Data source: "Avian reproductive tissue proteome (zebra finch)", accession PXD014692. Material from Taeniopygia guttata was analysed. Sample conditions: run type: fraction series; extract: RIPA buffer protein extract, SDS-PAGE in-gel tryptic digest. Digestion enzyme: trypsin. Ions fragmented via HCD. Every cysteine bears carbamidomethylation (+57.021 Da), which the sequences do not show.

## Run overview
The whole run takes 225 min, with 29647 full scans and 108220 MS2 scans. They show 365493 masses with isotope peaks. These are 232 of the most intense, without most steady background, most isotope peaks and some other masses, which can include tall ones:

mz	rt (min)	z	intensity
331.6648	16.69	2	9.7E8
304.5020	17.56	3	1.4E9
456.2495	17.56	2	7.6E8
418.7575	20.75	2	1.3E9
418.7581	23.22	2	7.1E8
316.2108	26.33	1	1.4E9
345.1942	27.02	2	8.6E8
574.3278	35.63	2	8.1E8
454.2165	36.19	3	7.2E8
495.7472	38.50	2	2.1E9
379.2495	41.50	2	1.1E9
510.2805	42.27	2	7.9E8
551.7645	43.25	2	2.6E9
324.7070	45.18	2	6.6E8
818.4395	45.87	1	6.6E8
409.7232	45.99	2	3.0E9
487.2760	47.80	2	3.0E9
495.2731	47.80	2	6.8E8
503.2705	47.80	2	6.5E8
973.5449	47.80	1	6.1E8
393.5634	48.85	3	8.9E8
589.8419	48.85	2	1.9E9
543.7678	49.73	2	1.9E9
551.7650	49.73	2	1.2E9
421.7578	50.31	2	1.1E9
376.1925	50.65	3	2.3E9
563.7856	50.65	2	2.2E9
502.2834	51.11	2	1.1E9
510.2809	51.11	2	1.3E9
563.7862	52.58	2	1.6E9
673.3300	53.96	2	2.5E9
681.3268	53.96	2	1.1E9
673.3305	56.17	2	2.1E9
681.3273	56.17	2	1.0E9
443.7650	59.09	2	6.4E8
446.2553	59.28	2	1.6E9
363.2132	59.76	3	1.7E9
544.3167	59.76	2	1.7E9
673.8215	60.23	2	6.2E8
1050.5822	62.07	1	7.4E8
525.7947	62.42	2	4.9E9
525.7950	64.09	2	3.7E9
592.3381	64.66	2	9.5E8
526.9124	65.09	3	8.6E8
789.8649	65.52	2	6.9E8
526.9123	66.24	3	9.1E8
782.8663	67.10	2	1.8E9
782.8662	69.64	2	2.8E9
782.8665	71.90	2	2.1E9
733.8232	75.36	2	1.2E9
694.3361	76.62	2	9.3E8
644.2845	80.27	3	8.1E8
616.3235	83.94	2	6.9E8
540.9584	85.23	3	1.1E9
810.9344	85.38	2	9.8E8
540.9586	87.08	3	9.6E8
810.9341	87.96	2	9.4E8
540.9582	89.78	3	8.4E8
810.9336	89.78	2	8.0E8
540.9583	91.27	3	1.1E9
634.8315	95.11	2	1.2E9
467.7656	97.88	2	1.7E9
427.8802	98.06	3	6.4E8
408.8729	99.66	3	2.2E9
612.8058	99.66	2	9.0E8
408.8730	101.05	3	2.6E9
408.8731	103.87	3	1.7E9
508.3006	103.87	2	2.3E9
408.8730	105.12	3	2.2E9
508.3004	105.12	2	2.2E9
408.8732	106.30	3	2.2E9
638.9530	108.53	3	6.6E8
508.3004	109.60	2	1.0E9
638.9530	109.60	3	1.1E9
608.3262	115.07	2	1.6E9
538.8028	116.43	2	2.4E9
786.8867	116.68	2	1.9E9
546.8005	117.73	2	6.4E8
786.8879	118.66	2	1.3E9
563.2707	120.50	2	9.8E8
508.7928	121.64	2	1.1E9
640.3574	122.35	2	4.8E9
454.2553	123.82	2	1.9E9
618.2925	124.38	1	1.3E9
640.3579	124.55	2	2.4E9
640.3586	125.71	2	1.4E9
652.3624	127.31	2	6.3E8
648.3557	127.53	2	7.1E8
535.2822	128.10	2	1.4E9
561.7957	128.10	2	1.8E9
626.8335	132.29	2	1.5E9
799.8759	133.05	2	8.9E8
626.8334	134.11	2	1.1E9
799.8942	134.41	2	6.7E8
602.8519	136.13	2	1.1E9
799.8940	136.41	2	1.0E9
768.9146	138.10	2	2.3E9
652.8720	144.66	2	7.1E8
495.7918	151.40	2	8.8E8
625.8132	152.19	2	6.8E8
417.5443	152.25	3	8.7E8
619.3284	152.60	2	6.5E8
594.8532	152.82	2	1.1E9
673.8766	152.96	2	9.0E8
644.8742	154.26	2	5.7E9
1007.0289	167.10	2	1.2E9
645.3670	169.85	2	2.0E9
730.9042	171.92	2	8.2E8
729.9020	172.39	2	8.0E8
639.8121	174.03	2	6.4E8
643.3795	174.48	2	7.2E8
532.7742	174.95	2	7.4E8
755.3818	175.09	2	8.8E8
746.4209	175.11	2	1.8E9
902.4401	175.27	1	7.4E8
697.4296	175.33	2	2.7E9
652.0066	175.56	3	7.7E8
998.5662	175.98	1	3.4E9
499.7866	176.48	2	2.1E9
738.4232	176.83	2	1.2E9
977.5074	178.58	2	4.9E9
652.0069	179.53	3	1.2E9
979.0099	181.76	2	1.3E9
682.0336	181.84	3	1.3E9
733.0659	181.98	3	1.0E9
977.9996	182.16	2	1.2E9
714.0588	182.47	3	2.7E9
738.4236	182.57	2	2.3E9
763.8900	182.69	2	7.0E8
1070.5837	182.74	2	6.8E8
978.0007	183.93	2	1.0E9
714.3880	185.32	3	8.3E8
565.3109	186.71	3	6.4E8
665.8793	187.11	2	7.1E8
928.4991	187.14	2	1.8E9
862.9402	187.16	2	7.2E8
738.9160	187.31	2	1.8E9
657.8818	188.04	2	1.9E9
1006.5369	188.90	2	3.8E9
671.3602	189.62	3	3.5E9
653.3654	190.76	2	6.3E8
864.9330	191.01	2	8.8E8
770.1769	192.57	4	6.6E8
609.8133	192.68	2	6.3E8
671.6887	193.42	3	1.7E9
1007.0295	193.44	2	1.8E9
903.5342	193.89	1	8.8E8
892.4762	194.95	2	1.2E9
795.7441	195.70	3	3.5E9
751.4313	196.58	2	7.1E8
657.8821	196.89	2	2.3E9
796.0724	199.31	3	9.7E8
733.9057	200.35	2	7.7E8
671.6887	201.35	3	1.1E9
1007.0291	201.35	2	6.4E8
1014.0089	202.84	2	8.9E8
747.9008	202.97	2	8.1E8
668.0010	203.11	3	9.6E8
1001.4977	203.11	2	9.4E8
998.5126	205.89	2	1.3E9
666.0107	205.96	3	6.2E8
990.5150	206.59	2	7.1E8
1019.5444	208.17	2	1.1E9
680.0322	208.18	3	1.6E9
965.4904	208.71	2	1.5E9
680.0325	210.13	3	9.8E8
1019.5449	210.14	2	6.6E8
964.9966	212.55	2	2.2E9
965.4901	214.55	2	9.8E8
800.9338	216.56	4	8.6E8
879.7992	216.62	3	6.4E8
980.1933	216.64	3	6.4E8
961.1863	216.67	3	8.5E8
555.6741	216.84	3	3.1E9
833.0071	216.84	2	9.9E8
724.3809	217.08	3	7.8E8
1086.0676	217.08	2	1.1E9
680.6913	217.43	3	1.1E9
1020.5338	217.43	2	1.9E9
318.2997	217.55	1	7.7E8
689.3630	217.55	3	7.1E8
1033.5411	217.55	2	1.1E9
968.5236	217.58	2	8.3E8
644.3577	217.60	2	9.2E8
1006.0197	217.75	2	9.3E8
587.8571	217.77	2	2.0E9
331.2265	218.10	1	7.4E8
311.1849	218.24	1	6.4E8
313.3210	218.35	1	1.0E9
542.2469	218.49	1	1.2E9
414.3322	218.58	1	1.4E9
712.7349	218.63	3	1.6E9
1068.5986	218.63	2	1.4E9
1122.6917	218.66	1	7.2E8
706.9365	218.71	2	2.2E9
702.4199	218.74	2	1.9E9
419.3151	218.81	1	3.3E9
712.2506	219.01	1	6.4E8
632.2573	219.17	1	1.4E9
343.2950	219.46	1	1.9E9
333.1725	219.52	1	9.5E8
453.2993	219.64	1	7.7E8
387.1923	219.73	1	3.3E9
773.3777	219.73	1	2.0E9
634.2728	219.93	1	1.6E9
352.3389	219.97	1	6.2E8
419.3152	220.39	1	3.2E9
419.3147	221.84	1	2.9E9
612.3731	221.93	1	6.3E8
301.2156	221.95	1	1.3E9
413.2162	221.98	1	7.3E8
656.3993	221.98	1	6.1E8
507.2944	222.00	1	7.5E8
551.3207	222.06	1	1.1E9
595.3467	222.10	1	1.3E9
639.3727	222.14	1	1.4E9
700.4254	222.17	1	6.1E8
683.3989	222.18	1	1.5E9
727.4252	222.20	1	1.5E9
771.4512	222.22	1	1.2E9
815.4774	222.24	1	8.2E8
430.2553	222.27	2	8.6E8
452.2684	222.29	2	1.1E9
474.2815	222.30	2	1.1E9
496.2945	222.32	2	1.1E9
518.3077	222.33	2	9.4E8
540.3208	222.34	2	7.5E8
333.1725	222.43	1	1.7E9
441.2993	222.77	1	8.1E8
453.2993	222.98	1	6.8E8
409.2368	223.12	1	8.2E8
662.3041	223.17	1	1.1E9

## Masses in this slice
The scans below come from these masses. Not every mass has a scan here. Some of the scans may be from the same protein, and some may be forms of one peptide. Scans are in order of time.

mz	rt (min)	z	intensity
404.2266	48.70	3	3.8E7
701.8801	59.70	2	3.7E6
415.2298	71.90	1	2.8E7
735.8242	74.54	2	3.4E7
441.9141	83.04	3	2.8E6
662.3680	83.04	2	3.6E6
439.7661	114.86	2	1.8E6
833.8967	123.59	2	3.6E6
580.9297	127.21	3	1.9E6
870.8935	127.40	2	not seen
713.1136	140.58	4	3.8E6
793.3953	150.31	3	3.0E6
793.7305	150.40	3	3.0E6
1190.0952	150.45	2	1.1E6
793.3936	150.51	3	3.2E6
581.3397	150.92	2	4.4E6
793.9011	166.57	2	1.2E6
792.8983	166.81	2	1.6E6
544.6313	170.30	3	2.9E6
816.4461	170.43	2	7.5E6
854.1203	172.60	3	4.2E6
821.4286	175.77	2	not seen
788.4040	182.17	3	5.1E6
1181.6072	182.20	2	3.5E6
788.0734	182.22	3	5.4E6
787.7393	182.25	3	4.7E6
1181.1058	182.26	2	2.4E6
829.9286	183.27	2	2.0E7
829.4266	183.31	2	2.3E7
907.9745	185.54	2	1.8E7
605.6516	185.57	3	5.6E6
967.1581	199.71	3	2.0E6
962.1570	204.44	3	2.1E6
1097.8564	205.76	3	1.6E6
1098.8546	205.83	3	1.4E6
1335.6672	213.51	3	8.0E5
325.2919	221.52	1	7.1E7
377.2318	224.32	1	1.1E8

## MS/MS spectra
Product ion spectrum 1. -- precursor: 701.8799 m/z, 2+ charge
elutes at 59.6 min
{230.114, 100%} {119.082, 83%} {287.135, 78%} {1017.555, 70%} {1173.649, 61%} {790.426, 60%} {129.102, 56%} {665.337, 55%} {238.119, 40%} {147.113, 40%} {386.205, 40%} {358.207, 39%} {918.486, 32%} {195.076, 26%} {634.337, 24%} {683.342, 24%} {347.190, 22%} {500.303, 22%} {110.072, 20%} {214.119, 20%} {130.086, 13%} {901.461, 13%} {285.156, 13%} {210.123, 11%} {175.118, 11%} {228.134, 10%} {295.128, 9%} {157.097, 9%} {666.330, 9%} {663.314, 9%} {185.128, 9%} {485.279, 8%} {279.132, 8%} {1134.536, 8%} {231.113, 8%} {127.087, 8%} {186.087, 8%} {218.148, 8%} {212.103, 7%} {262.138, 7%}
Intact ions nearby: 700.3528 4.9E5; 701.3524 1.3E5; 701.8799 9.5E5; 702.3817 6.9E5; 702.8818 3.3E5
Interpreted peaks: 147.113 = y1 +K | 347.190 = y3 +AE | 634.337 = y6 +TSV | 790.426 = y8 +GV | 918.486 = y9 +Q | 1017.555 = y10 +V | 1173.649 = y12 +GV | 230.114 = b2 +TQ | 287.135 = b3 +G | 386.205 = b4 +V | 485.279 = b5 +V | 129.102 = y1-H2O | 130.086 = y1-NH3 | 358.207 = y7-H2O++ | 901.461 = y9-NH3 | 212.103 = b2-H2O | 157.097 = int GV | 186.087 = int QG | 228.134 = int VQ | 285.156 = int QGV
Shortlist:
#1 TQGVVQGVTSVAEK	99%

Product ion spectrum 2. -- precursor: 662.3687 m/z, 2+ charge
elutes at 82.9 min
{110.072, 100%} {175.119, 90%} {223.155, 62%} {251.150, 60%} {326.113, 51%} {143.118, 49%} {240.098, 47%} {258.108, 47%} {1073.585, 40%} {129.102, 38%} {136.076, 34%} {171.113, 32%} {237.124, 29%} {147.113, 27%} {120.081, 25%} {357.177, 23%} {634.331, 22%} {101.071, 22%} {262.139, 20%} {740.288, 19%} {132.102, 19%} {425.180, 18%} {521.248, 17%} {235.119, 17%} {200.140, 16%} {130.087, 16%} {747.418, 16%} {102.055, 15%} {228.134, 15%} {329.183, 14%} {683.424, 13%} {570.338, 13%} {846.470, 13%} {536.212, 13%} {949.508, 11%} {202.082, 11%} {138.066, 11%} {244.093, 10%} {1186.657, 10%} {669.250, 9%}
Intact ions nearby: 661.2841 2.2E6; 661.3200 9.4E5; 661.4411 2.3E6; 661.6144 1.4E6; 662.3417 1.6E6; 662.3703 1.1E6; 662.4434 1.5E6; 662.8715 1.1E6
Interpreted peaks: 147.113 = y1 +K | 262.139 = y2 +D | 846.470 = y8 | 1073.585 = y11 +GGL | 1186.657 = y12 +L | 251.150 = b2 +HL | 949.508 = b10 | 129.102 = y1-H2O | 130.087 = y1-NH3 | 223.155 = a2 | 228.134 = int LGG | 102.055 = Imm-E | 110.072 = Imm-H
Shortlist:
#1 HLGGLGLTEAIDK	99%

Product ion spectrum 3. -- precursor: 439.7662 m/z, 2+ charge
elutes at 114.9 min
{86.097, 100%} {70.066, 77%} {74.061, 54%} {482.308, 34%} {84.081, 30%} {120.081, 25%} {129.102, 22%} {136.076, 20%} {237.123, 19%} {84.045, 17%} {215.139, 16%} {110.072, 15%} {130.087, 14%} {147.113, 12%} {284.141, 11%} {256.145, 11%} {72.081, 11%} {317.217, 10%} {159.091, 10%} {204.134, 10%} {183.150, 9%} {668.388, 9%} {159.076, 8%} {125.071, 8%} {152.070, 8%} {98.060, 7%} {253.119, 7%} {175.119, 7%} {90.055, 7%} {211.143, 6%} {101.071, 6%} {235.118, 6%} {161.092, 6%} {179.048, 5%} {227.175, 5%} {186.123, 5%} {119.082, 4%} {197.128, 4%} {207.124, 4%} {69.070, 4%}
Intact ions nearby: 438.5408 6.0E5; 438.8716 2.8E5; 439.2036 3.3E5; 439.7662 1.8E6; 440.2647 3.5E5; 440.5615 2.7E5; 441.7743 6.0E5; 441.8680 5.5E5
Interpreted peaks: no assignments
Shortlist: no peptide assigned

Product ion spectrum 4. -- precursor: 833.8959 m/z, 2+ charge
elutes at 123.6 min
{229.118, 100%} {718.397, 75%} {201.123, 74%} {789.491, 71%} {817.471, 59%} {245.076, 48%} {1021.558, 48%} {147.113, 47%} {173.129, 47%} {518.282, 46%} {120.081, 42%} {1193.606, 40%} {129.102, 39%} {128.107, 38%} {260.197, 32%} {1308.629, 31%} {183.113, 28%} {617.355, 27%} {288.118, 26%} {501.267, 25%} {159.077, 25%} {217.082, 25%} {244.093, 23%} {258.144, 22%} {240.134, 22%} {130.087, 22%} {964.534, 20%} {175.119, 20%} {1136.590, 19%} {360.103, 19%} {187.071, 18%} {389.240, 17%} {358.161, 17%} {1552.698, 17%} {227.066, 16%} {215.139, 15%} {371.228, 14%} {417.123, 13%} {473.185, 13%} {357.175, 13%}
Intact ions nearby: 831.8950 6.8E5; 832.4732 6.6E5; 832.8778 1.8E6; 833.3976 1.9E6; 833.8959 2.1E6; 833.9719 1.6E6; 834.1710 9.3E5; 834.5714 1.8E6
Interpreted peaks: 147.113 = y1 +K | 260.197 = y2 +L | 389.240 = y3 +E | 518.282 = y4 +E | 617.355 = y5 +V | 718.397 = y6 +T | 817.471 = y7 +V | 964.534 = y8 +F | 1021.558 = y9 +G | 1136.590 = y10 +D | 1193.606 = y11 +G | 1308.629 = y12 +D | 1552.698 = y14 +DE | 229.118 = b2 +ID | 358.161 = b3 +E | 473.185 = b4 +D | 129.102 = y1-H2O | 130.087 = y1-NH3 | 371.228 = y3-H2O | 201.123 = a2 | 217.082 = int DE-CO | 227.066 = int DE-H2O | 245.076 = int DE | 360.103 = int DED | 417.123 = int DEDG | 120.081 = Imm-F
Shortlist:
#1 IDEDGDGFVTVEELK isolated at M+1	99%

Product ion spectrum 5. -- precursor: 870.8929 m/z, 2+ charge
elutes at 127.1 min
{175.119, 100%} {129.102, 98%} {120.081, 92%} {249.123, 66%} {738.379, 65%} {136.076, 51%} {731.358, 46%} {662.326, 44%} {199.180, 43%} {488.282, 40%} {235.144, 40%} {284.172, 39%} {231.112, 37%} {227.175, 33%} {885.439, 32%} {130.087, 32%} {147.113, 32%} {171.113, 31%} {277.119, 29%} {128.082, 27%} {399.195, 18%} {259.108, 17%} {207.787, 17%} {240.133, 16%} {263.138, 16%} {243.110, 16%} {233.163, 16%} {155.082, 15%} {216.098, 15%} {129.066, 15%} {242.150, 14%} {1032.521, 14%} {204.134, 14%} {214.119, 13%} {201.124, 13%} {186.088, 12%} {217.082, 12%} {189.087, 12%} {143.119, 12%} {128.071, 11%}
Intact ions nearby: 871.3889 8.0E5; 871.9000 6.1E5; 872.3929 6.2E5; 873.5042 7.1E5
Interpreted peaks: 147.113 = y1 +K | 284.172 = y2 +H | 399.195 = y3 +D | 738.379 = y6 +PEI | 1032.521 = y8 +FF | 277.119 = b2 +EF | 129.102 = y1-H2O | 130.087 = y1-NH3 | 259.108 = b2-H2O | 249.123 = a2 | 120.081 = Imm-F
Shortlist:
#1 EFESDTFFPEIDHK	99%

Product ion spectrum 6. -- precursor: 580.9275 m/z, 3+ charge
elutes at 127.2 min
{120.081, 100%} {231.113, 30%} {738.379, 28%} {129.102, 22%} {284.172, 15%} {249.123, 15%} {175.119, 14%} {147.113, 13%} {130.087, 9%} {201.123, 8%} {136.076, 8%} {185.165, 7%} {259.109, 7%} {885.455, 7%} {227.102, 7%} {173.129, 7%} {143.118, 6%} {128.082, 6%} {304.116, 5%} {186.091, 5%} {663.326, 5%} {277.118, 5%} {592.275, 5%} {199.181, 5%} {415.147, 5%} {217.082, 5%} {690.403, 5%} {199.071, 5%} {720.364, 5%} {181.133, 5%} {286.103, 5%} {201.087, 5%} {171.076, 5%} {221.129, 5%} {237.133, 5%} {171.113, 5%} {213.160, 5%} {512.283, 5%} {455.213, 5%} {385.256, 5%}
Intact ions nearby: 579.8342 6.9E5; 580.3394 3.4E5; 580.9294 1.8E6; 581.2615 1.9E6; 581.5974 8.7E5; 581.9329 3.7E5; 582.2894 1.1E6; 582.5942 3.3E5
The same neutral mass as scan 5, in a different charge state and at about the same time. Shared peaks include that scan's b2, y1, y2 and y6.
Interpreted peaks: 147.113 = y1 +K | 284.172 = y2 +H | 512.283 = y4 +ID | 738.379 = y6 +PE | 885.455 = y7 +F | 277.118 = b2 +EF | 129.102 = y1-H2O | 130.087 = y1-NH3 | 720.364 = y6-H2O | 259.109 = b2-H2O | 249.123 = a2 | 199.071 = int ES-H2O | 217.082 = int ES | 227.102 = int PE | 286.103 = int SDT-H2O | 304.116 = int SDT | 455.213 = int PEID | 592.275 = int PEIDH | 120.081 = Imm-F
Shortlist:
#1 EFESDTFFPEIDHK	90%

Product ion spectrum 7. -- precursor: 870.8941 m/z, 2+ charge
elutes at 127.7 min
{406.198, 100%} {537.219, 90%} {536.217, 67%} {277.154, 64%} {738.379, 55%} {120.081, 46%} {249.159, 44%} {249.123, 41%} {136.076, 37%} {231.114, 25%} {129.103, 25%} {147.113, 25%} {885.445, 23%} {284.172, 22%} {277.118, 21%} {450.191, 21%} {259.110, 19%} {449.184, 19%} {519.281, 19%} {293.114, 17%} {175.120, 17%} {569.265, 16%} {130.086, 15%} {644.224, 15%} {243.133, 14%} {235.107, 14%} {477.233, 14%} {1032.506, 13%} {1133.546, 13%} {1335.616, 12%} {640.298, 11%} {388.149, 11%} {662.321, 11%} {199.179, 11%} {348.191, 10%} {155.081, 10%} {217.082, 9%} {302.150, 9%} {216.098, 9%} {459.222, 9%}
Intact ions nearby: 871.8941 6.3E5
Same precursor as scan 5. The peaks in common include that scan's b2, y1, y2, y6 and y8.
Interpreted peaks: 147.113 = y1 +K | 284.172 = y2 +H | 738.379 = y6 | 885.445 = y7 +F | 1032.506 = y8 +F | 1133.546 = y9 +T | 1335.616 = y11 +SD | 277.118 = b2 +EF | 129.103 = y1-H2O | 130.086 = y1-NH3 | 259.110 = b2-H2O | 388.149 = b3-H2O | 249.123 = a2 | 120.081 = Imm-F
Shortlist:
#1 EFESDTFFPEIDHK	99%

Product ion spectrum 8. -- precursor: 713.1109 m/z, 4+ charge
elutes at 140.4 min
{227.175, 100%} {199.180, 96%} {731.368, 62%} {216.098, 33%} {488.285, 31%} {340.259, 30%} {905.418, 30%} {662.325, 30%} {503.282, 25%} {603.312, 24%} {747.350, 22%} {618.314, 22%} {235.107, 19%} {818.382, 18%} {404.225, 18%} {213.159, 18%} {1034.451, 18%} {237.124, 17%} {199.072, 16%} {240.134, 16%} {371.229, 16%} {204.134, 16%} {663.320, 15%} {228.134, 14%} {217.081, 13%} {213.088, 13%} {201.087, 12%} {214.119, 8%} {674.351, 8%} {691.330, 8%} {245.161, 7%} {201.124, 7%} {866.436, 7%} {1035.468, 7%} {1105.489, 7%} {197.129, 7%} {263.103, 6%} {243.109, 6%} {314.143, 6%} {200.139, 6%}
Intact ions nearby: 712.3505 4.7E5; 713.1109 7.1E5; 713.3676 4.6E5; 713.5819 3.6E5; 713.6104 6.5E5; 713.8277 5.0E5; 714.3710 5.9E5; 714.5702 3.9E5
Interpreted peaks: no assignments
Shortlist: no confident match
Part of the spectrum fits: EKLPWTEFAESAEDGPTTK (3+), giving 371.229 = b3 | 503.282 = y5 | 618.314 = y6 | 747.350 = y7 | 905.418 = y9

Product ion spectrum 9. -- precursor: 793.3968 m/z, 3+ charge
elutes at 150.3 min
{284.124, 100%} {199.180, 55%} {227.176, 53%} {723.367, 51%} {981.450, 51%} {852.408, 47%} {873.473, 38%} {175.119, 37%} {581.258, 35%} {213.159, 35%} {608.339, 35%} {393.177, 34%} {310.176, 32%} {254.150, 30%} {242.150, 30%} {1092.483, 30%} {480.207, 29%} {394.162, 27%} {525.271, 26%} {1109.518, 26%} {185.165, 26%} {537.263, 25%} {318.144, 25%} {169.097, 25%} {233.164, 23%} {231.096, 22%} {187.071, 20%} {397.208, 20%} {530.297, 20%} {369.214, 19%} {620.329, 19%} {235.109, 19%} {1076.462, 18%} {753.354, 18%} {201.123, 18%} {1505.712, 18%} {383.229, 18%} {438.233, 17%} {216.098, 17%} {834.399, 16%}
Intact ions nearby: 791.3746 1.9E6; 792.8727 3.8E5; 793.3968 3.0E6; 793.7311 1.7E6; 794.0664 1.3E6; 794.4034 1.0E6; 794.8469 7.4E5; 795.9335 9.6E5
Interpreted peaks: 310.176 = y2 +YK | 438.233 = y3 +Q | 608.339 = y5 +GI | 723.367 = y6 +N[Deamidated] | 852.408 = y7 +E | 981.450 = y8 +E | 1109.518 = y9 +Q | 1505.712 = y13 | 753.354 = y13++ | 227.176 = b2 +LL | 620.329 = b5 +TEY | 873.473 = b8 +PGV | 834.399 = y7-H2O | 1092.483 = y9-NH3 | 199.180 = a2 | 169.097 = int PA | 187.071 = int AD | 231.096 = int TE | 242.150 = int IQ | 254.150 = int PGV | 284.124 = int PAD | 318.144 = int YPG | 394.162 = int TEY | 397.208 = int PADI | 537.263 = int PGVPAD
Shortlist:
#1 LLTEYPGVPADIQEEN[Deamidated]GIQYK	99%

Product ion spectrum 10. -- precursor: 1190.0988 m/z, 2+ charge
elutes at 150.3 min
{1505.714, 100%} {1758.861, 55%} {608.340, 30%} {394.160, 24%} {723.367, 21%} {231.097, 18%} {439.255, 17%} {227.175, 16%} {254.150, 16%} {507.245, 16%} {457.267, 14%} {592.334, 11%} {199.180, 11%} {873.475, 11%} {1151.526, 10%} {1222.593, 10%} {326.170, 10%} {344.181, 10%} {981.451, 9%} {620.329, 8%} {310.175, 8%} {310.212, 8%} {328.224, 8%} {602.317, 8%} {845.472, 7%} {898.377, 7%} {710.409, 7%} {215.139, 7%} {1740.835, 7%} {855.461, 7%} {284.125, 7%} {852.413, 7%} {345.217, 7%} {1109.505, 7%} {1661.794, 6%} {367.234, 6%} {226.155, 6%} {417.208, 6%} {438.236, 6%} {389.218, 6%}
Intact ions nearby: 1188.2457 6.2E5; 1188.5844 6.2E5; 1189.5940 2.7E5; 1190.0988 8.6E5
Interpreted peaks: 310.175 = y2 +YK | 438.236 = y3 +Q | 608.340 = y5 +GI | 723.367 = y6 +N[Deamidated] | 852.413 = y7 +E | 981.451 = y8 +E | 1109.505 = y9 +Q | 1222.593 = y10 +I | 1505.714 = y13 +PAD | 1661.794 = y15 +GV | 1758.861 = y16 +P | 227.175 = b2 +LL | 328.224 = b3 +T | 457.267 = b4 +E | 620.329 = b5 +Y | 873.475 = b8 +PGV | 1740.835 = y16-H2O | 310.212 = b3-H2O | 439.255 = b4-H2O | 602.317 = b5-H2O | 855.461 = b8-H2O | 199.180 = a2 | 592.334 = a5 | 845.472 = a8 | 215.139 = int LT | 231.097 = int TE | 254.150 = int PGV | 284.125 = int PAD | 326.170 = int LTE-H2O | 344.181 = int LTE | 394.160 = int TEY | 507.245 = int LTEY
Shortlist:
#1 LLTEYPGVPADIQEEN[Deamidated]GIQYK isolated at M+1	90%

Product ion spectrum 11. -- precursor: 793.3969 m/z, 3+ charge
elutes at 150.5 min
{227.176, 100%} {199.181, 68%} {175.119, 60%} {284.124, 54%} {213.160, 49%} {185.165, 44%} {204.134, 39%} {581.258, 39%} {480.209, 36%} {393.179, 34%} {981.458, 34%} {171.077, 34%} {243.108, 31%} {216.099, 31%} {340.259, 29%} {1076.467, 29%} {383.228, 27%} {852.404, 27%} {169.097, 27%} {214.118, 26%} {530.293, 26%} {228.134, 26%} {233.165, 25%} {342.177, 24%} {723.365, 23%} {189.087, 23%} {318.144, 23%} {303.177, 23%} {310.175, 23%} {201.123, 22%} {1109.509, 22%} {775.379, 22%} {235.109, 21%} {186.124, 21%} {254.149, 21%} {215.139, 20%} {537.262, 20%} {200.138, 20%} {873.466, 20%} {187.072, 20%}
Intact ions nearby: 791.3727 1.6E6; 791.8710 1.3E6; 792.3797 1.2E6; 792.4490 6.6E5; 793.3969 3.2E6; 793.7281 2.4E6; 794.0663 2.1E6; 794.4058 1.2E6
Same precursor as scan 9 and at about the same time. The peaks in common include scan 9's b2, b8, y2, y6, y7, y8 and y9.
Interpreted peaks: 310.175 = y2 +YK | 723.365 = y6 | 852.404 = y7 +E | 981.458 = y8 +E | 1109.509 = y9 +Q | 227.176 = b2 +LL | 873.466 = b8 | 199.181 = a2 | 254.149 = int PGV | 284.124 = int PAD | 318.144 = int YPG | 537.262 = int PGVPAD
Shortlist:
#1 LLTEYPGVPADIQEEN[Deamidated]GIQYK	70%
#2 LLTEYPGVPADIQEENGIQ[Deamidated]YK	15%

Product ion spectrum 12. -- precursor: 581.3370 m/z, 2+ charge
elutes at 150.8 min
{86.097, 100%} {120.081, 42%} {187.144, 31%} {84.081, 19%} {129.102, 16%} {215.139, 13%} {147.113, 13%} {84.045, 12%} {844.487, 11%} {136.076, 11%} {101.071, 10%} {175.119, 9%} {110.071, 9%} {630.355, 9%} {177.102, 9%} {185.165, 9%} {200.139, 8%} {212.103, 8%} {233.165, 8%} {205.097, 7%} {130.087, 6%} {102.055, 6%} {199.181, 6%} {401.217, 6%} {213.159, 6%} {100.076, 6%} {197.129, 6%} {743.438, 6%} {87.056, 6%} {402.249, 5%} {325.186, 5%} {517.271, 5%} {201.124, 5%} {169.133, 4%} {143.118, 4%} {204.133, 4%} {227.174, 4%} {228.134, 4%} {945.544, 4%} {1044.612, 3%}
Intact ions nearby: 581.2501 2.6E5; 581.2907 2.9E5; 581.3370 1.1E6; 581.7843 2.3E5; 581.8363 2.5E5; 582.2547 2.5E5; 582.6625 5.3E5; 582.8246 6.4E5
Interpreted peaks: 175.119 = y1 +R | 402.249 = y3 +VQ | 517.271 = y4 +D | 630.355 = y5 +L | 743.438 = y6 +I | 844.487 = y7 +T | 205.097 = b2 +GF | 401.217 = b4-H2O | 177.102 = a2 | 187.144 = int IT-CO | 197.129 = int IT-H2O | 199.181 = int IL-CO | 200.139 = int VQ-CO | 215.139 = int IT | 227.174 = int IL | 228.134 = int VQ | 84.045 = Imm-Q-NH3 | 86.097 = Imm-L/I | 101.071 = Imm-Q | 120.081 = Imm-F
Shortlist:
#1 GFITILDVQR	99%

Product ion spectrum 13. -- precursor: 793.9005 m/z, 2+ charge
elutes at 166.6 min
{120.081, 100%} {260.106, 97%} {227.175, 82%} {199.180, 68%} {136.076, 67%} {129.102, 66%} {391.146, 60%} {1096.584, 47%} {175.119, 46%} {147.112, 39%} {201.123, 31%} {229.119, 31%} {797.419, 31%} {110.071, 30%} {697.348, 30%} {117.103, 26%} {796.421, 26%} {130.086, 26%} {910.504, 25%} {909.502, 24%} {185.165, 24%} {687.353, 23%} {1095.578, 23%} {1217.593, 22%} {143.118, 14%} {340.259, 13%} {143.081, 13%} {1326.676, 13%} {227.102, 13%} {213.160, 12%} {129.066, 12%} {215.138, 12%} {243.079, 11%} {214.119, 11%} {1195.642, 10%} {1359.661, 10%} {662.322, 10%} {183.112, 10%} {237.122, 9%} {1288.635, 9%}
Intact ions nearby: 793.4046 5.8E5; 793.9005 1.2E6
Interpreted peaks: 147.112 = y1 +K | 697.348 = y7 | 796.421 = y8 +V | 909.502 = y9 +I | 1095.578 = y10 +W | 260.106 = b2 +VC | 391.146 = b3 +M | 129.102 = y1-H2O | 130.086 = y1-NH3 | 214.119 = int VGG | 136.076 = Imm-Y | 797.419 = y8 M+1 | 910.504 = y9 M+1 | 1096.584 = y10 M+1
Shortlist:
#1 VCMVWIVGGSSVYK isolated at M+2	99%

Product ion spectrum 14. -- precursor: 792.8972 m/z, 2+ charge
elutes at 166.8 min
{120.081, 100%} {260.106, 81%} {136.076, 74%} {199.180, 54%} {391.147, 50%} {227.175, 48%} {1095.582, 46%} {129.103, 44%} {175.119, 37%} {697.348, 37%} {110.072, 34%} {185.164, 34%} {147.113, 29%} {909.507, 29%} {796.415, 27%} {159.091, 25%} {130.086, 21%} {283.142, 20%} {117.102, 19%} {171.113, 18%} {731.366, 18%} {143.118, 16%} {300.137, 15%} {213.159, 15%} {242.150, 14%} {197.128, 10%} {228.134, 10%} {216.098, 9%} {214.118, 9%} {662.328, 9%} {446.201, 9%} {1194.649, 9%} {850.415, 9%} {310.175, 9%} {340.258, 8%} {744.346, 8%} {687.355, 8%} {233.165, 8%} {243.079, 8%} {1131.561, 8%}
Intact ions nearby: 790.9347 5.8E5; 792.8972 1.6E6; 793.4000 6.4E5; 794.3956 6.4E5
Interpreted peaks: 147.113 = y1 +K | 310.175 = y2 +Y | 697.348 = y7 | 796.415 = y8 +V | 909.507 = y9 +I | 1095.582 = y10 +W | 1194.649 = y11 +V | 260.106 = b2 +VC | 391.147 = b3 +M | 129.103 = y1-H2O | 130.086 = y1-NH3 | 185.164 = int IV-CO | 213.159 = int IV | 214.118 = int VGG | 136.076 = Imm-Y | 159.091 = Imm-W
Shortlist:
#1 VCMVWIVGGSSVYK	99%

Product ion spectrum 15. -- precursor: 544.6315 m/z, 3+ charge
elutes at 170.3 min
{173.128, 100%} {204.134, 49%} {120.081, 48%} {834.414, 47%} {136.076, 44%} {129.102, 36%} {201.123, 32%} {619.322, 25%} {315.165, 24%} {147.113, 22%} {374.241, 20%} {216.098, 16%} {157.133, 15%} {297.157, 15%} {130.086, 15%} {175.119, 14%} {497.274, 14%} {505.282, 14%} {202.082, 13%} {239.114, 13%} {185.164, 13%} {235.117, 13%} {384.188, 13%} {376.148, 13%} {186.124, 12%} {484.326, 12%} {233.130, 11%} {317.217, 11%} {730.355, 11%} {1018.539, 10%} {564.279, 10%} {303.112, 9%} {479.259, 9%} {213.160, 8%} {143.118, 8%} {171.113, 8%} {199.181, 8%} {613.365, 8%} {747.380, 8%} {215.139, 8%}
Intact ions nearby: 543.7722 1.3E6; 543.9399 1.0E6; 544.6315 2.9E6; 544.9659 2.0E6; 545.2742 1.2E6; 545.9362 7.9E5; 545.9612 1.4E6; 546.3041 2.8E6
Interpreted peaks: 147.113 = y1 +K | 204.134 = y2 +G | 317.217 = y3 +I | 374.241 = y4 +G | 505.282 = y5 +M | 619.322 = y6 +N | 747.380 = y7 +Q | 834.414 = y8 +S | 1018.539 = y10 +AI | 201.123 = b2 +SL | 315.165 = b3 +N | 129.102 = y1-H2O | 130.086 = y1-NH3 | 186.124 = y2-H2O | 730.355 = y7-NH3 | 297.157 = b3-H2O | 384.188 = b4-H2O | 497.274 = b5-H2O | 173.128 = a2 | 143.118 = int VA-CO | 171.113 = int VA | 185.164 = int IV-CO | 202.082 = int NS | 213.160 = int IV | 216.098 = int SQ | 303.112 = int NMG
Shortlist:
#1 SLNSIVAISQNMGIGK	99%

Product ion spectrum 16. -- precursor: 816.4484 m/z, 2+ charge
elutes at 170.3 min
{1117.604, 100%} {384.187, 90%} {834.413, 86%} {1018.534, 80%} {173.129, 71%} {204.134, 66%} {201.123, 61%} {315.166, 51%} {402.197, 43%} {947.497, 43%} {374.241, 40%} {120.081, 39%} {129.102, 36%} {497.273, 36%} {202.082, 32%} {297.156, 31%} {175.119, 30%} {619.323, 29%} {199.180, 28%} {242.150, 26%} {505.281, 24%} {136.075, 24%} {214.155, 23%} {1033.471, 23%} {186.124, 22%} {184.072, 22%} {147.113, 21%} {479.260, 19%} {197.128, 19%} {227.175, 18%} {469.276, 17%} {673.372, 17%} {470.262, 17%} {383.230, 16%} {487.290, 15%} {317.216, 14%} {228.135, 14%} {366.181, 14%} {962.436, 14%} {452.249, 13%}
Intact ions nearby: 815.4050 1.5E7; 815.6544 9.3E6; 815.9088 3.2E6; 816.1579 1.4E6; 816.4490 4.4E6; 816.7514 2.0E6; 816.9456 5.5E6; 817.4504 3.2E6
Same neutral mass as scan 15, in a different charge state and at about the same time. Recurring here: that scan's y1, y2, y3, y4, y5, y6, y8 and y10.
Interpreted peaks: 147.113 = y1 +K | 204.134 = y2 +G | 317.216 = y3 +I | 374.241 = y4 +G | 505.281 = y5 +M | 619.323 = y6 +N | 834.413 = y8 +SQ | 947.497 = y9 +I | 1018.534 = y10 +A | 1117.604 = y11 +V | 201.123 = b2 +SL | 315.166 = b3 +N | 402.197 = b4 +S | 129.102 = y1-H2O | 186.124 = y2-H2O | 297.156 = b3-H2O | 384.187 = b4-H2O | 497.273 = b5-H2O | 173.129 = a2 | 184.072 = int NS-H2O | 202.082 = int NS | 228.135 = int LN
Shortlist:
#1 SLNSIVAISQNMGIGK	90%

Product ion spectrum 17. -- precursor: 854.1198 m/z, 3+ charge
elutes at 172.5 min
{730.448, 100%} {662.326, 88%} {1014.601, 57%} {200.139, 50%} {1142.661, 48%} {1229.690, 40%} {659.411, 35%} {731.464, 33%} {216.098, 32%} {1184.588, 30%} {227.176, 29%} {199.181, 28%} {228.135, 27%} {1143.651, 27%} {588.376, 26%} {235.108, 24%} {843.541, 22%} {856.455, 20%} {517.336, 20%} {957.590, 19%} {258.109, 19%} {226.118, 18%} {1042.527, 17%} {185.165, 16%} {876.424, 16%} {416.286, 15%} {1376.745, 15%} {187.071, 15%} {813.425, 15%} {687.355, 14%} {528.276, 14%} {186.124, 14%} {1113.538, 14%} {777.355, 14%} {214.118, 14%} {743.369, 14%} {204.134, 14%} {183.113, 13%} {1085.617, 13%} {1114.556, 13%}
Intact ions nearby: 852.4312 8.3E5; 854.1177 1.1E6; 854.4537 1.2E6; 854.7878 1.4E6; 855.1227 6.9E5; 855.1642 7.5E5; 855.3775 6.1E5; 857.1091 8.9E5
Interpreted peaks: 416.286 = y4 | 517.336 = y5 +T | 588.376 = y6 +A | 659.411 = y7 +A | 730.448 = y8 +A | 843.541 = y9 +I | 957.590 = y10 +N | 1014.601 = y11 +G | 1085.617 = y12 +A | 1142.661 = y13 +G | 1229.690 = y14 +S | 1376.745 = y15 +F | 200.139 = b2 +AK | 528.276 = b5 +EQA | 743.369 = b7 +SQ | 856.455 = b8 +L | 1042.527 = b10 +GE | 1113.538 = b11 +A | 1184.588 = b12 +A | 183.113 = b2-NH3 | 187.071 = int GE | 214.118 = int AAA | 216.098 = int SQ | 228.135 = int NI | 235.108 = int FS | 258.109 = int EQ
Shortlist:
#1 AKEQASQLGEAAFSGAGNIAAATGLVK	99%

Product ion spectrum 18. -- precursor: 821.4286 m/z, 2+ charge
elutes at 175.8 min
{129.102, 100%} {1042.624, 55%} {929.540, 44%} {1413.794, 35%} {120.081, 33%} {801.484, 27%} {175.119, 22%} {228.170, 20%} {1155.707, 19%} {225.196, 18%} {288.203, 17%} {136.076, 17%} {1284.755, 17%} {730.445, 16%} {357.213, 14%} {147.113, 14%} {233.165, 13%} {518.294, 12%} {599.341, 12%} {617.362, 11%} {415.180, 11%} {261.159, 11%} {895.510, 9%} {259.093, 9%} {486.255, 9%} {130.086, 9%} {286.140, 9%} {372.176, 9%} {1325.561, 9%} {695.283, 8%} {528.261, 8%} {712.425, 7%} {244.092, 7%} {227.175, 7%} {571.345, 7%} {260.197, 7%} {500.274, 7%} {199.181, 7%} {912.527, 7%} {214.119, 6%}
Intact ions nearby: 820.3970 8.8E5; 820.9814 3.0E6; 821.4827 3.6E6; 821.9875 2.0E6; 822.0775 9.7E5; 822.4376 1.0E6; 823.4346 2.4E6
Interpreted peaks: 147.113 = y1 +K | 260.197 = y2 +I | 895.510 = y7 | 261.159 = b2 +LF | 129.102 = y1-H2O | 130.086 = y1-NH3 | 233.165 = a2 | 120.081 = Imm-F | 136.076 = Imm-Y
Shortlist:
#1 LFYADHPFIFMIK	90%

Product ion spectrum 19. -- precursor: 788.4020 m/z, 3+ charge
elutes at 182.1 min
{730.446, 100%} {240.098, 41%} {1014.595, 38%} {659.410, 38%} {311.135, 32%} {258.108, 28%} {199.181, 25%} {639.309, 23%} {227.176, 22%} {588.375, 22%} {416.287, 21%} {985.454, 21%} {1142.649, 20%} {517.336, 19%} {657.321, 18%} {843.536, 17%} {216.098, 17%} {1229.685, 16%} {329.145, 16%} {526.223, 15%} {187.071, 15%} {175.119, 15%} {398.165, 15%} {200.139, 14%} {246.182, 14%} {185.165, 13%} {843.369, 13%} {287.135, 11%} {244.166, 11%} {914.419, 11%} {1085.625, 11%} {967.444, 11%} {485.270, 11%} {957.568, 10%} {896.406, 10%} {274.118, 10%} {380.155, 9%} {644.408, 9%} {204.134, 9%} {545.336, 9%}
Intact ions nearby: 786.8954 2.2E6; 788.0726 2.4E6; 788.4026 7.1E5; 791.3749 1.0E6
Interpreted peaks: 246.182 = y2 +VK | 416.287 = y4 +GL | 517.336 = y5 +T | 588.375 = y6 +A | 659.410 = y7 +A | 730.446 = y8 +A | 843.536 = y9 +I | 957.568 = y10 +N | 1014.595 = y11 +G | 1085.625 = y12 +A | 1142.649 = y13 +G | 1229.685 = y14 +S | 258.108 = b2 +EQ | 329.145 = b3 +A | 657.321 = b6 +SQL | 914.419 = b9 +GEA | 985.454 = b10 +A | 240.098 = b2-H2O | 311.135 = b3-H2O | 398.165 = b4-H2O | 526.223 = b5-H2O | 639.309 = b6-H2O | 896.406 = b9-H2O | 967.444 = b10-H2O | 187.071 = int GE | 216.098 = int SQ | 287.135 = int QAS
Shortlist:
#1 EQASQLGEAAFSGAGNIAAATGLVK isolated at M+2	90%

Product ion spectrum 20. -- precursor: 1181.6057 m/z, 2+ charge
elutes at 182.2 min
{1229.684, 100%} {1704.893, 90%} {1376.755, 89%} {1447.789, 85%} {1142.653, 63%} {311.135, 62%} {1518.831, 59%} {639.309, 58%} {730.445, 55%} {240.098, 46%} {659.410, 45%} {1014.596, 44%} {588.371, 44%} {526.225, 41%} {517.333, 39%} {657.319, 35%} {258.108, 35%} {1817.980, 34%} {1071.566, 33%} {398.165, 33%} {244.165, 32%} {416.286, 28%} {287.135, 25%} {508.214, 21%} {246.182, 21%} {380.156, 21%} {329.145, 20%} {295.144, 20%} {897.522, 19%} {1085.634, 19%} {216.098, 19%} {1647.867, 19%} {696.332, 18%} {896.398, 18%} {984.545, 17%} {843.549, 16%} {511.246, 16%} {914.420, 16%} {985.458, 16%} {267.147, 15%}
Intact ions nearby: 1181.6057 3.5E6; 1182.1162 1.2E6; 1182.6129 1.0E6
Interpreted peaks: 246.182 = y2 +VK | 416.286 = y4 +GL | 517.333 = y5 +T | 588.371 = y6 +A | 659.410 = y7 +A | 730.445 = y8 +A | 1014.596 = y11 +GNI | 1085.634 = y12 +A | 1142.653 = y13 +G | 1229.684 = y14 +S | 1376.755 = y15 +F | 1447.789 = y16 +A | 1518.831 = y17 +A | 1647.867 = y18 +E | 1704.893 = y19 +G | 1817.980 = y20 +L | 258.108 = b2 +EQ | 329.145 = b3 +A | 657.319 = b6 +SQL | 914.420 = b9 +GEA | 985.458 = b10 +A | 240.098 = b2-H2O | 311.135 = b3-H2O | 398.165 = b4-H2O | 526.225 = b5-H2O | 639.309 = b6-H2O | 696.332 = b7-H2O | 216.098 = int SQ | 287.135 = int QAS
Shortlist:
#1 EQASQLGEAAFSGAGNIAAATGLVK isolated at M+1	99%

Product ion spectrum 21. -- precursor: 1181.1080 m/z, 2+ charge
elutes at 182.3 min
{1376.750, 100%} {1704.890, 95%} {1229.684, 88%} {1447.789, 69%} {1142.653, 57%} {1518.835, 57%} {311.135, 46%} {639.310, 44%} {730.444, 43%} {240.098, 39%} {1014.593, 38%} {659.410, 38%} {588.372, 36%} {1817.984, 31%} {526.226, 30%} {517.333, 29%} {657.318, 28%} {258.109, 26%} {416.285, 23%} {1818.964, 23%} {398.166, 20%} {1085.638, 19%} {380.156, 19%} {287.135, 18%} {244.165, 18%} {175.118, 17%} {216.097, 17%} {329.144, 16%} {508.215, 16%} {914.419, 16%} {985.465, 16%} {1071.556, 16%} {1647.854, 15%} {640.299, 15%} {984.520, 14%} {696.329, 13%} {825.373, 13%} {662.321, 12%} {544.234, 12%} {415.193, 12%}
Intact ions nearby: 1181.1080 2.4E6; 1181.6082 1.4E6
Compared with scan 17, the neutral mass is about 199.14 Da lighter. The peaks in common include that scan's y6, y7, y8, y11, y12, y13, y14 and y15. Shifted by that mass: scan 17's b5 to 329.144 (b3 here), b7 to 544.234 (b5 here), b8 to 657.318 (b6 here), b11 to 914.419 (b9 here), b12 to 985.465 (b10 here).
Interpreted peaks: 416.285 = y4 | 517.333 = y5 +T | 588.372 = y6 +A | 659.410 = y7 +A | 730.444 = y8 +A | 1014.593 = y11 +GNI | 1085.638 = y12 +A | 1142.653 = y13 +G | 1229.684 = y14 +S | 1376.750 = y15 +F | 1447.789 = y16 +A | 1518.835 = y17 +A | 1647.854 = y18 +E | 1704.890 = y19 +G | 1817.984 = y20 +L | 258.109 = b2 +EQ | 329.144 = b3 +A | 544.234 = b5 +SQ | 657.318 = b6 +L | 914.419 = b9 +GEA | 985.465 = b10 +A | 240.098 = b2-H2O | 311.135 = b3-H2O | 398.166 = b4-H2O | 526.226 = b5-H2O | 639.310 = b6-H2O | 640.299 = b6-NH3 | 696.329 = b7-H2O | 825.373 = b8-H2O | 216.097 = int SQ | 287.135 = int QAS | 415.193 = int QASQ
Shortlist:
#1 EQASQLGEAAFSGAGNIAAATGLVK	99%

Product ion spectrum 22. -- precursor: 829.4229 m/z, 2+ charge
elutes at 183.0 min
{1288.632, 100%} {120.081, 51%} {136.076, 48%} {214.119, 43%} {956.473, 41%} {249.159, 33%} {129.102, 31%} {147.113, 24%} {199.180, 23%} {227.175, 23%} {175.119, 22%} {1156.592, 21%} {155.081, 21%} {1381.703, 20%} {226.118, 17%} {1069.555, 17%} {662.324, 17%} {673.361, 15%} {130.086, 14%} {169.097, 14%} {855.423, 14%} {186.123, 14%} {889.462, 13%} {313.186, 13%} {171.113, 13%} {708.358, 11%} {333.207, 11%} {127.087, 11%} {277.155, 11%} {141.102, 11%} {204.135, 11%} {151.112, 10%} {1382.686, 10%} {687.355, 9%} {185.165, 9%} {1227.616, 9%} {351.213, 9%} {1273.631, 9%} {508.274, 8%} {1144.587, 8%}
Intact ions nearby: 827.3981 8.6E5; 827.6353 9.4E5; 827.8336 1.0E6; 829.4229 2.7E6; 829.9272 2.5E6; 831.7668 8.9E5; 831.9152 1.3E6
Interpreted peaks: 147.113 = y1 +K | 508.274 = y4 +DFV | 708.358 = y6 +AE | 855.423 = y7 +F | 956.473 = y8 +T | 1069.555 = y9 +I | 1156.592 = y10 +S | 1227.616 = y11 +A | 1381.703 = y13 +GP | 277.155 = b2 +LY | 129.102 = y1-H2O | 130.086 = y1-NH3 | 249.159 = a2 | 226.118 = int GPA | 120.081 = Imm-F | 136.076 = Imm-Y
Shortlist:
#1 LYGPASITFAEDFVK	90%

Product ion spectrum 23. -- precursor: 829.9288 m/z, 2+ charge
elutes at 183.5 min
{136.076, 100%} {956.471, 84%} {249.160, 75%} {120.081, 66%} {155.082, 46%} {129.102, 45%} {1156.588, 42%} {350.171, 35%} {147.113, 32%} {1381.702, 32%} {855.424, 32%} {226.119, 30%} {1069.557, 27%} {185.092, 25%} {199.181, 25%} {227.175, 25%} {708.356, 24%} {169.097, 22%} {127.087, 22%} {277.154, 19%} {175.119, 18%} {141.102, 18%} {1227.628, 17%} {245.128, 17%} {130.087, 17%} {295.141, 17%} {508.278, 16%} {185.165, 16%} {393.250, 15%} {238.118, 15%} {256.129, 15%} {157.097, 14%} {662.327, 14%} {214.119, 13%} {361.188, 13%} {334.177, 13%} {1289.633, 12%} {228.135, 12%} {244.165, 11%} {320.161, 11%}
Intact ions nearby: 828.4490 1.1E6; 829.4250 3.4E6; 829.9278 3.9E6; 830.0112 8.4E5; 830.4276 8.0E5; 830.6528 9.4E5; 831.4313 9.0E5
Interpreted peaks: 147.113 = y1 +K | 393.250 = y3 +FV | 508.278 = y4 +D | 708.356 = y6 +AE | 855.424 = y7 +F | 956.471 = y8 +T | 1069.557 = y9 +I | 1156.588 = y10 +S | 1227.628 = y11 +A | 1381.702 = y13 +GP | 277.154 = b2 +LY | 334.177 = b3 +G | 129.102 = y1-H2O | 130.087 = y1-NH3 | 249.160 = a2 | 127.087 = int GP-CO | 141.102 = int PA-CO | 155.082 = int GP | 169.097 = int PA | 226.119 = int GPA | 238.118 = int PAS-H2O | 256.129 = int PAS | 320.161 = int TFA | 120.081 = Imm-F | 136.076 = Imm-Y
Shortlist:
#1 LYGPASITFAEDFVK isolated at M+1	99%

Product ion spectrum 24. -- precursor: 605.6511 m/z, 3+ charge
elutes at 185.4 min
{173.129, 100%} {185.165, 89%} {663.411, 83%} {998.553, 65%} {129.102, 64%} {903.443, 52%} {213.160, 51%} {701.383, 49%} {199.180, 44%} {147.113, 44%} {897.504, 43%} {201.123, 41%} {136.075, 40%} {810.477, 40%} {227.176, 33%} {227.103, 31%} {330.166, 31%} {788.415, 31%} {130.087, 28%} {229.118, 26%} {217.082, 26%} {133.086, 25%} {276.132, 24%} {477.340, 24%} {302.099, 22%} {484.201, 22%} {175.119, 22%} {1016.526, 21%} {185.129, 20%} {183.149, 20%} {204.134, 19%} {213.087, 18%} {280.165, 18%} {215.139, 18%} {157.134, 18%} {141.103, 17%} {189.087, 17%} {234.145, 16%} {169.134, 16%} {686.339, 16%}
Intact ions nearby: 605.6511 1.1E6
Interpreted peaks: 147.113 = y1 +K | 234.145 = y2 +S | 701.383 = y6 | 788.415 = y7 +S | 903.443 = y8 +D | 1016.526 = y9 +L | 201.123 = b2 +SL | 686.339 = b7 | 129.102 = y1-H2O | 130.087 = y1-NH3 | 484.201 = b5-H2O | 173.129 = a2 | 302.099 = int DDA
Shortlist:
#1 SLDDALALLDSPELQSK	99%

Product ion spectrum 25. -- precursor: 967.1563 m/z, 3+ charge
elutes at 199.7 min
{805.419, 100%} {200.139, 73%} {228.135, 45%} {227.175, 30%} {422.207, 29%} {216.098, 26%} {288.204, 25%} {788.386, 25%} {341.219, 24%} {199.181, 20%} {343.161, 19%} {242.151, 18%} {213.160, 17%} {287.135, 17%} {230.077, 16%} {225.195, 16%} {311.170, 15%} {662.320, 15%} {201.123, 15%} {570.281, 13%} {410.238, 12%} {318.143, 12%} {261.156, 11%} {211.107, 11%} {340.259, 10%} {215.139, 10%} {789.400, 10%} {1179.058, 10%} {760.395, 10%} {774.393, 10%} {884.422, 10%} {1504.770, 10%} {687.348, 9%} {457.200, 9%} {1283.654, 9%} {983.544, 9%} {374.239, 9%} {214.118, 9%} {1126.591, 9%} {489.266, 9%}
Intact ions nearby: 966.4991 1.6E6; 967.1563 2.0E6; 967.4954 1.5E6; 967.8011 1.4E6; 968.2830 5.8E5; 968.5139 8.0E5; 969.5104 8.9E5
Interpreted peaks: 261.156 = y2 +NK | 374.239 = y3 +L | 489.266 = y4 +D | 1179.058 = y20++ | 213.160 = b2 +VL | 341.219 = b3 +Q | 410.238 = b4-H2O
Shortlist:
#1 VLQSISVQM[Oxidation]DENTLHEILNEVDLNK isolated at M+2	75%

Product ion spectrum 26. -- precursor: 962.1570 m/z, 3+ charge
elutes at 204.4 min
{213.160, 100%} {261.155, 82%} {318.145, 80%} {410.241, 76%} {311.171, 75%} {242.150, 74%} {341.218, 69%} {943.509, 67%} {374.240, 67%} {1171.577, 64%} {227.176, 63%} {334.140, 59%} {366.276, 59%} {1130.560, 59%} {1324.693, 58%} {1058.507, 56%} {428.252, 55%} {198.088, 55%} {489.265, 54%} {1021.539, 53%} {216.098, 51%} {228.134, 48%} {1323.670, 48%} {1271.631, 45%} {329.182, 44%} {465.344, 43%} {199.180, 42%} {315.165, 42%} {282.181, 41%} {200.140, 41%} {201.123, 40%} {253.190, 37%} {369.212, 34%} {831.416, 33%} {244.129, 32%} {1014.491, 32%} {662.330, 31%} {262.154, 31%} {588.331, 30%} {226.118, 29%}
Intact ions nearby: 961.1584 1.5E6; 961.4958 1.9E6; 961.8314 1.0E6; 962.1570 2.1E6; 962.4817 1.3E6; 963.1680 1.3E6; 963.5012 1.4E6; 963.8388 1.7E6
Interpreted peaks: 261.155 = y2 +NK | 374.240 = y3 +L | 489.265 = y4 +D | 588.331 = y5 +V | 831.416 = y7 +NE | 1323.670 = y11 | 1014.491 = y17++ | 1171.577 = y20++ +SVQ | 1271.631 = y22++ +SI | 213.160 = b2 +VL | 341.218 = b3 +Q | 428.252 = b4 +S | 244.129 = y2-NH3 | 410.241 = b4-H2O | 311.171 = int LQS-H2O | 315.165 = int SVQ | 329.182 = int LQS
Shortlist:
#1 VLQSISVQMDEN[Deamidated]TLHEILNEVDLNK isolated at M+2	85%

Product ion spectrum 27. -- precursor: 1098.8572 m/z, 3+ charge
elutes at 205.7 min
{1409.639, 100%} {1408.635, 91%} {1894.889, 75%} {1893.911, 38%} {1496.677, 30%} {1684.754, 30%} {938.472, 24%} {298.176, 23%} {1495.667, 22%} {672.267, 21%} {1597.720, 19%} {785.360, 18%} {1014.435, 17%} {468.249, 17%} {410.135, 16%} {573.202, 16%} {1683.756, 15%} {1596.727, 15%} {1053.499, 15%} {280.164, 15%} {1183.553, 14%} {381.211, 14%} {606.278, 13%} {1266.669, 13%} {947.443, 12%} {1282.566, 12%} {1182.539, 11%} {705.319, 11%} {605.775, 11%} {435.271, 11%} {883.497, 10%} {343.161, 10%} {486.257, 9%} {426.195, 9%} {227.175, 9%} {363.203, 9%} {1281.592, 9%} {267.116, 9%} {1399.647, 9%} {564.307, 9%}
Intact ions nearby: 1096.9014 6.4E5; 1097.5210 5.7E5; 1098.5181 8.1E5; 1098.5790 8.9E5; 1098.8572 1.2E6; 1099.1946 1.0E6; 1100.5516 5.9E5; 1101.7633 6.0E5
Interpreted peaks: 435.271 = y3 +FLR | 564.307 = y4 +E | 938.472 = y7 +STW | 1053.499 = y8 +D | 1182.539 = y9 +E | 1408.635 = y11 +PE | 1495.667 = y12 +S | 1596.727 = y13 +T | 1683.756 = y14 +S | 1893.911 = y16 +PI | 947.443 = y16++ | 410.135 = b3 +M[Oxidation]FD | 573.202 = b4 +Y | 672.267 = b5 +V | 785.360 = b6 +I | 1014.435 = b8 +ND | 1281.592 = b11-H2O | 1282.566 = b11-NH3 | 267.116 = a2 | 280.164 = int PIS-H2O | 298.176 = int PIS | 343.161 = int IND | 486.257 = int PISTS | 1183.553 = y9 M+1 | 1409.639 = y11 M+1 | 1496.677 = y12 M+1 | 1597.720 = y13 M+1 | 1684.754 = y14 M+1
Shortlist:
#1 M[Oxidation]FDYVINDLTAVPISTSPEEDSTWEFLR isolated at M+3	95%

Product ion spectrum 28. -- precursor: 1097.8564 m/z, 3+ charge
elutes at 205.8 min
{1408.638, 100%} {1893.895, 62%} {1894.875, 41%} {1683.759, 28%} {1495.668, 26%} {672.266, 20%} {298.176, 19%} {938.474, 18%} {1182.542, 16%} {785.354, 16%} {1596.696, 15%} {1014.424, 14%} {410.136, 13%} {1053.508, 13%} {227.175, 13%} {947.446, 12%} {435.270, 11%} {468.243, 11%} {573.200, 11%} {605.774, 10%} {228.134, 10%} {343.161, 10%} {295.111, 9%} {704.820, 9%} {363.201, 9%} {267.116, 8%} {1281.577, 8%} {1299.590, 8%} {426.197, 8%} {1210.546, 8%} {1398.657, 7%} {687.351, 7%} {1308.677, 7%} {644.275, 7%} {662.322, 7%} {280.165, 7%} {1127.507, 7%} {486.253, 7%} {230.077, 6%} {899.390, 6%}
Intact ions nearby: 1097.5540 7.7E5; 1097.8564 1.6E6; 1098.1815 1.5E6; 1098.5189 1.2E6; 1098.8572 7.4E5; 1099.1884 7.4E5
Interpreted peaks: 435.270 = y3 +FLR | 938.474 = y7 | 1053.508 = y8 +D | 1182.542 = y9 +E | 1408.638 = y11 +PE | 704.820 = y11++ | 1495.668 = y12 +S | 1683.759 = y14 +ST | 1893.895 = y16 +PI | 947.446 = y16++ | 295.111 = b2 +M[Oxidation]F | 410.136 = b3 +D | 573.200 = b4 +Y | 672.266 = b5 +V | 785.354 = b6 +I | 899.390 = b7 +N | 1014.424 = b8 +D | 1127.507 = b9 +L | 1299.590 = b11 +TA | 1398.657 = b12 +V | 1210.546 = b10-H2O | 1281.577 = b11-H2O | 267.116 = a2 | 644.275 = a5 | 228.134 = int IN | 230.077 = int ND | 280.165 = int PIS-H2O | 298.176 = int PIS | 343.161 = int IND | 486.253 = int PISTS
Shortlist:
#1 M[Oxidation]FDYVINDLTAVPISTSPEEDSTWEFLR	99%

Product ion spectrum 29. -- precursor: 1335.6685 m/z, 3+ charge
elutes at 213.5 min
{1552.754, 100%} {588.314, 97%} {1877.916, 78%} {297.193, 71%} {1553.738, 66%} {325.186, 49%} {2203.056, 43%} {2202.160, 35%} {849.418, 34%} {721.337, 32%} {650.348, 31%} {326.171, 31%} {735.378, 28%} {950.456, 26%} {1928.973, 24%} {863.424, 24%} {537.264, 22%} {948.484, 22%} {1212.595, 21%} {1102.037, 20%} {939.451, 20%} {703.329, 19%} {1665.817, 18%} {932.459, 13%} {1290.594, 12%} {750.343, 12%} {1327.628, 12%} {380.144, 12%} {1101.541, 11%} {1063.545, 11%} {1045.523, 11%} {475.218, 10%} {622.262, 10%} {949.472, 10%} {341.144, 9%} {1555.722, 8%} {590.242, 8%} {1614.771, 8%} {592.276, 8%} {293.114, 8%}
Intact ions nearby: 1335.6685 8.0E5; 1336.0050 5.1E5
Interpreted peaks: 588.314 = y5 | 735.378 = y6 +F | 849.418 = y7 +N | 948.484 = y8 +V | 1212.595 = y10 +TY | 1327.628 = y11 +D | 1552.754 = y13 +PQ | 1665.817 = y14 +L | 1877.916 = y16 +PD | 939.451 = y16++ | 1101.541 = y20++ | 622.262 = b5 | 721.337 = b6 +V | 1928.973 = y35-NH3++ | 475.218 = b4-H2O | 703.329 = b6-H2O | 293.114 = int YE | 325.186 = int IPGG | 326.171 = int EVP | 341.144 = int PQD | 380.144 = int SYE | 537.264 = int PGGIPD | 1102.037 = y20++ M+1
Shortlist:
#1 ELSYEVPTFYTGTLSIPGGIPDLPQDTYVNFPGWTK isolated at M+2	90%

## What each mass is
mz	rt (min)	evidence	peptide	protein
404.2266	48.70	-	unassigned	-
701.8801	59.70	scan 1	TQGVVQGVTSVAEK	SNCB
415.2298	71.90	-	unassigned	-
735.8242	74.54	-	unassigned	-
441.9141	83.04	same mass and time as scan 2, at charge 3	HLGGLGLTEAIDK	SERPINH1
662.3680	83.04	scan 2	HLGGLGLTEAIDK	SERPINH1
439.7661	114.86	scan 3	unassigned	-
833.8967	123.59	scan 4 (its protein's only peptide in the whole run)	IDEDGDGFVTVEELK isolated at M+1	Calumenin (A0A674GGD6) (rests on one peptide)
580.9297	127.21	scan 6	EFESDTFFPEIDHK	DHFR
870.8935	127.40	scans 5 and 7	EFESDTFFPEIDHK	DHFR
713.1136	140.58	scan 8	unassigned	-
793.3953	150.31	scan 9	LLTEYPGVPADIQEEN[Deamidated]GIQYK	DHFR
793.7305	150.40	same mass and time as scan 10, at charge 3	LLTEYPGVPADIQEEN[Deamidated]GIQYK isolated at M+1	DHFR
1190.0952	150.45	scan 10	LLTEYPGVPADIQEEN[Deamidated]GIQYK isolated at M+1	DHFR
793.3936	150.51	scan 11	LLTEYPGVPADIQEEN[Deamidated]GIQYK (site uncertain)	DHFR
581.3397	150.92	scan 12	GFITILDVQR	GPD2
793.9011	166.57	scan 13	VCMVWIVGGSSVYK isolated at M+2	DHFR
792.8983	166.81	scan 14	VCMVWIVGGSSVYK	DHFR
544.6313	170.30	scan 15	SLNSIVAISQNMGIGK	DHFR
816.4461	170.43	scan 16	SLNSIVAISQNMGIGK	DHFR
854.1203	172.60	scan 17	AKEQASQLGEAAFSGAGNIAAATGLVK	SNCB
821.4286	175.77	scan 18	LFYADHPFIFMIK	SERPINH1
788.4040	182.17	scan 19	EQASQLGEAAFSGAGNIAAATGLVK isolated at M+2	SNCB
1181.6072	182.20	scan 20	EQASQLGEAAFSGAGNIAAATGLVK isolated at M+1	SNCB
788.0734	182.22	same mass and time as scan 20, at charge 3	EQASQLGEAAFSGAGNIAAATGLVK isolated at M+1	SNCB
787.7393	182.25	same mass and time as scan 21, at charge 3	EQASQLGEAAFSGAGNIAAATGLVK	SNCB
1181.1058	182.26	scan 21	EQASQLGEAAFSGAGNIAAATGLVK	SNCB
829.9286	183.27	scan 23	LYGPASITFAEDFVK isolated at M+1	SERPINH1
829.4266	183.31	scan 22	LYGPASITFAEDFVK	SERPINH1
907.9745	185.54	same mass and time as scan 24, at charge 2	SLDDALALLDSPELQSK	DHFR
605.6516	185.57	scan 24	SLDDALALLDSPELQSK	DHFR
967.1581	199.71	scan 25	VLQSISVQM[Oxidation]DENTLHEILNEVDLNK isolated at M+2 (uncertain)	GPD2, if the peptide is right
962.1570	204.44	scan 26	VLQSISVQMDEN[Deamidated]TLHEILNEVDLNK isolated at M+2	GPD2
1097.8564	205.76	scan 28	M[Oxidation]FDYVINDLTAVPISTSPEEDSTWEFLR	SMS
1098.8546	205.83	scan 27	M[Oxidation]FDYVINDLTAVPISTSPEEDSTWEFLR isolated at M+3	SMS
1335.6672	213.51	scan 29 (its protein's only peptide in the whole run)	ELSYEVPTFYTGTLSIPGGIPDLPQDTYVNFPGWTK isolated at M+2	GLB1 (rests on one peptide)
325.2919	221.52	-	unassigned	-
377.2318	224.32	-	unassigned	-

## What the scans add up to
- Scans 1, 17, 19, 20 and 21: 3 peptides of Beta-synuclein (SNCB, A0A674HCZ0). These scans cover residues 44-84 of its 240 residues.
- Scans 2, 18, 22 and 23: 3 peptides of Serpin H1 (SERPINH1, A0A674H9X0). These scans cover residues 289-303, 475-487 and 536-548 of its 634 residues.
- Scans 5, 6, 7, 9, 10, 11, 13, 14, 15, 16 and 24: 5 peptides of Dihydrofolate reductase (DHFR, H0Z9R7). These scans cover residues 4-19, 93-123, 142-155 and 159-179 of its 190 residues.
- Scans 12 and 26: 2 peptides of Glycerol-3-phosphate dehydrogenase (GPD2, A0A674HQY0). These scans cover residues 636-670 of its 1016 residues. Scan 25 may belong here too.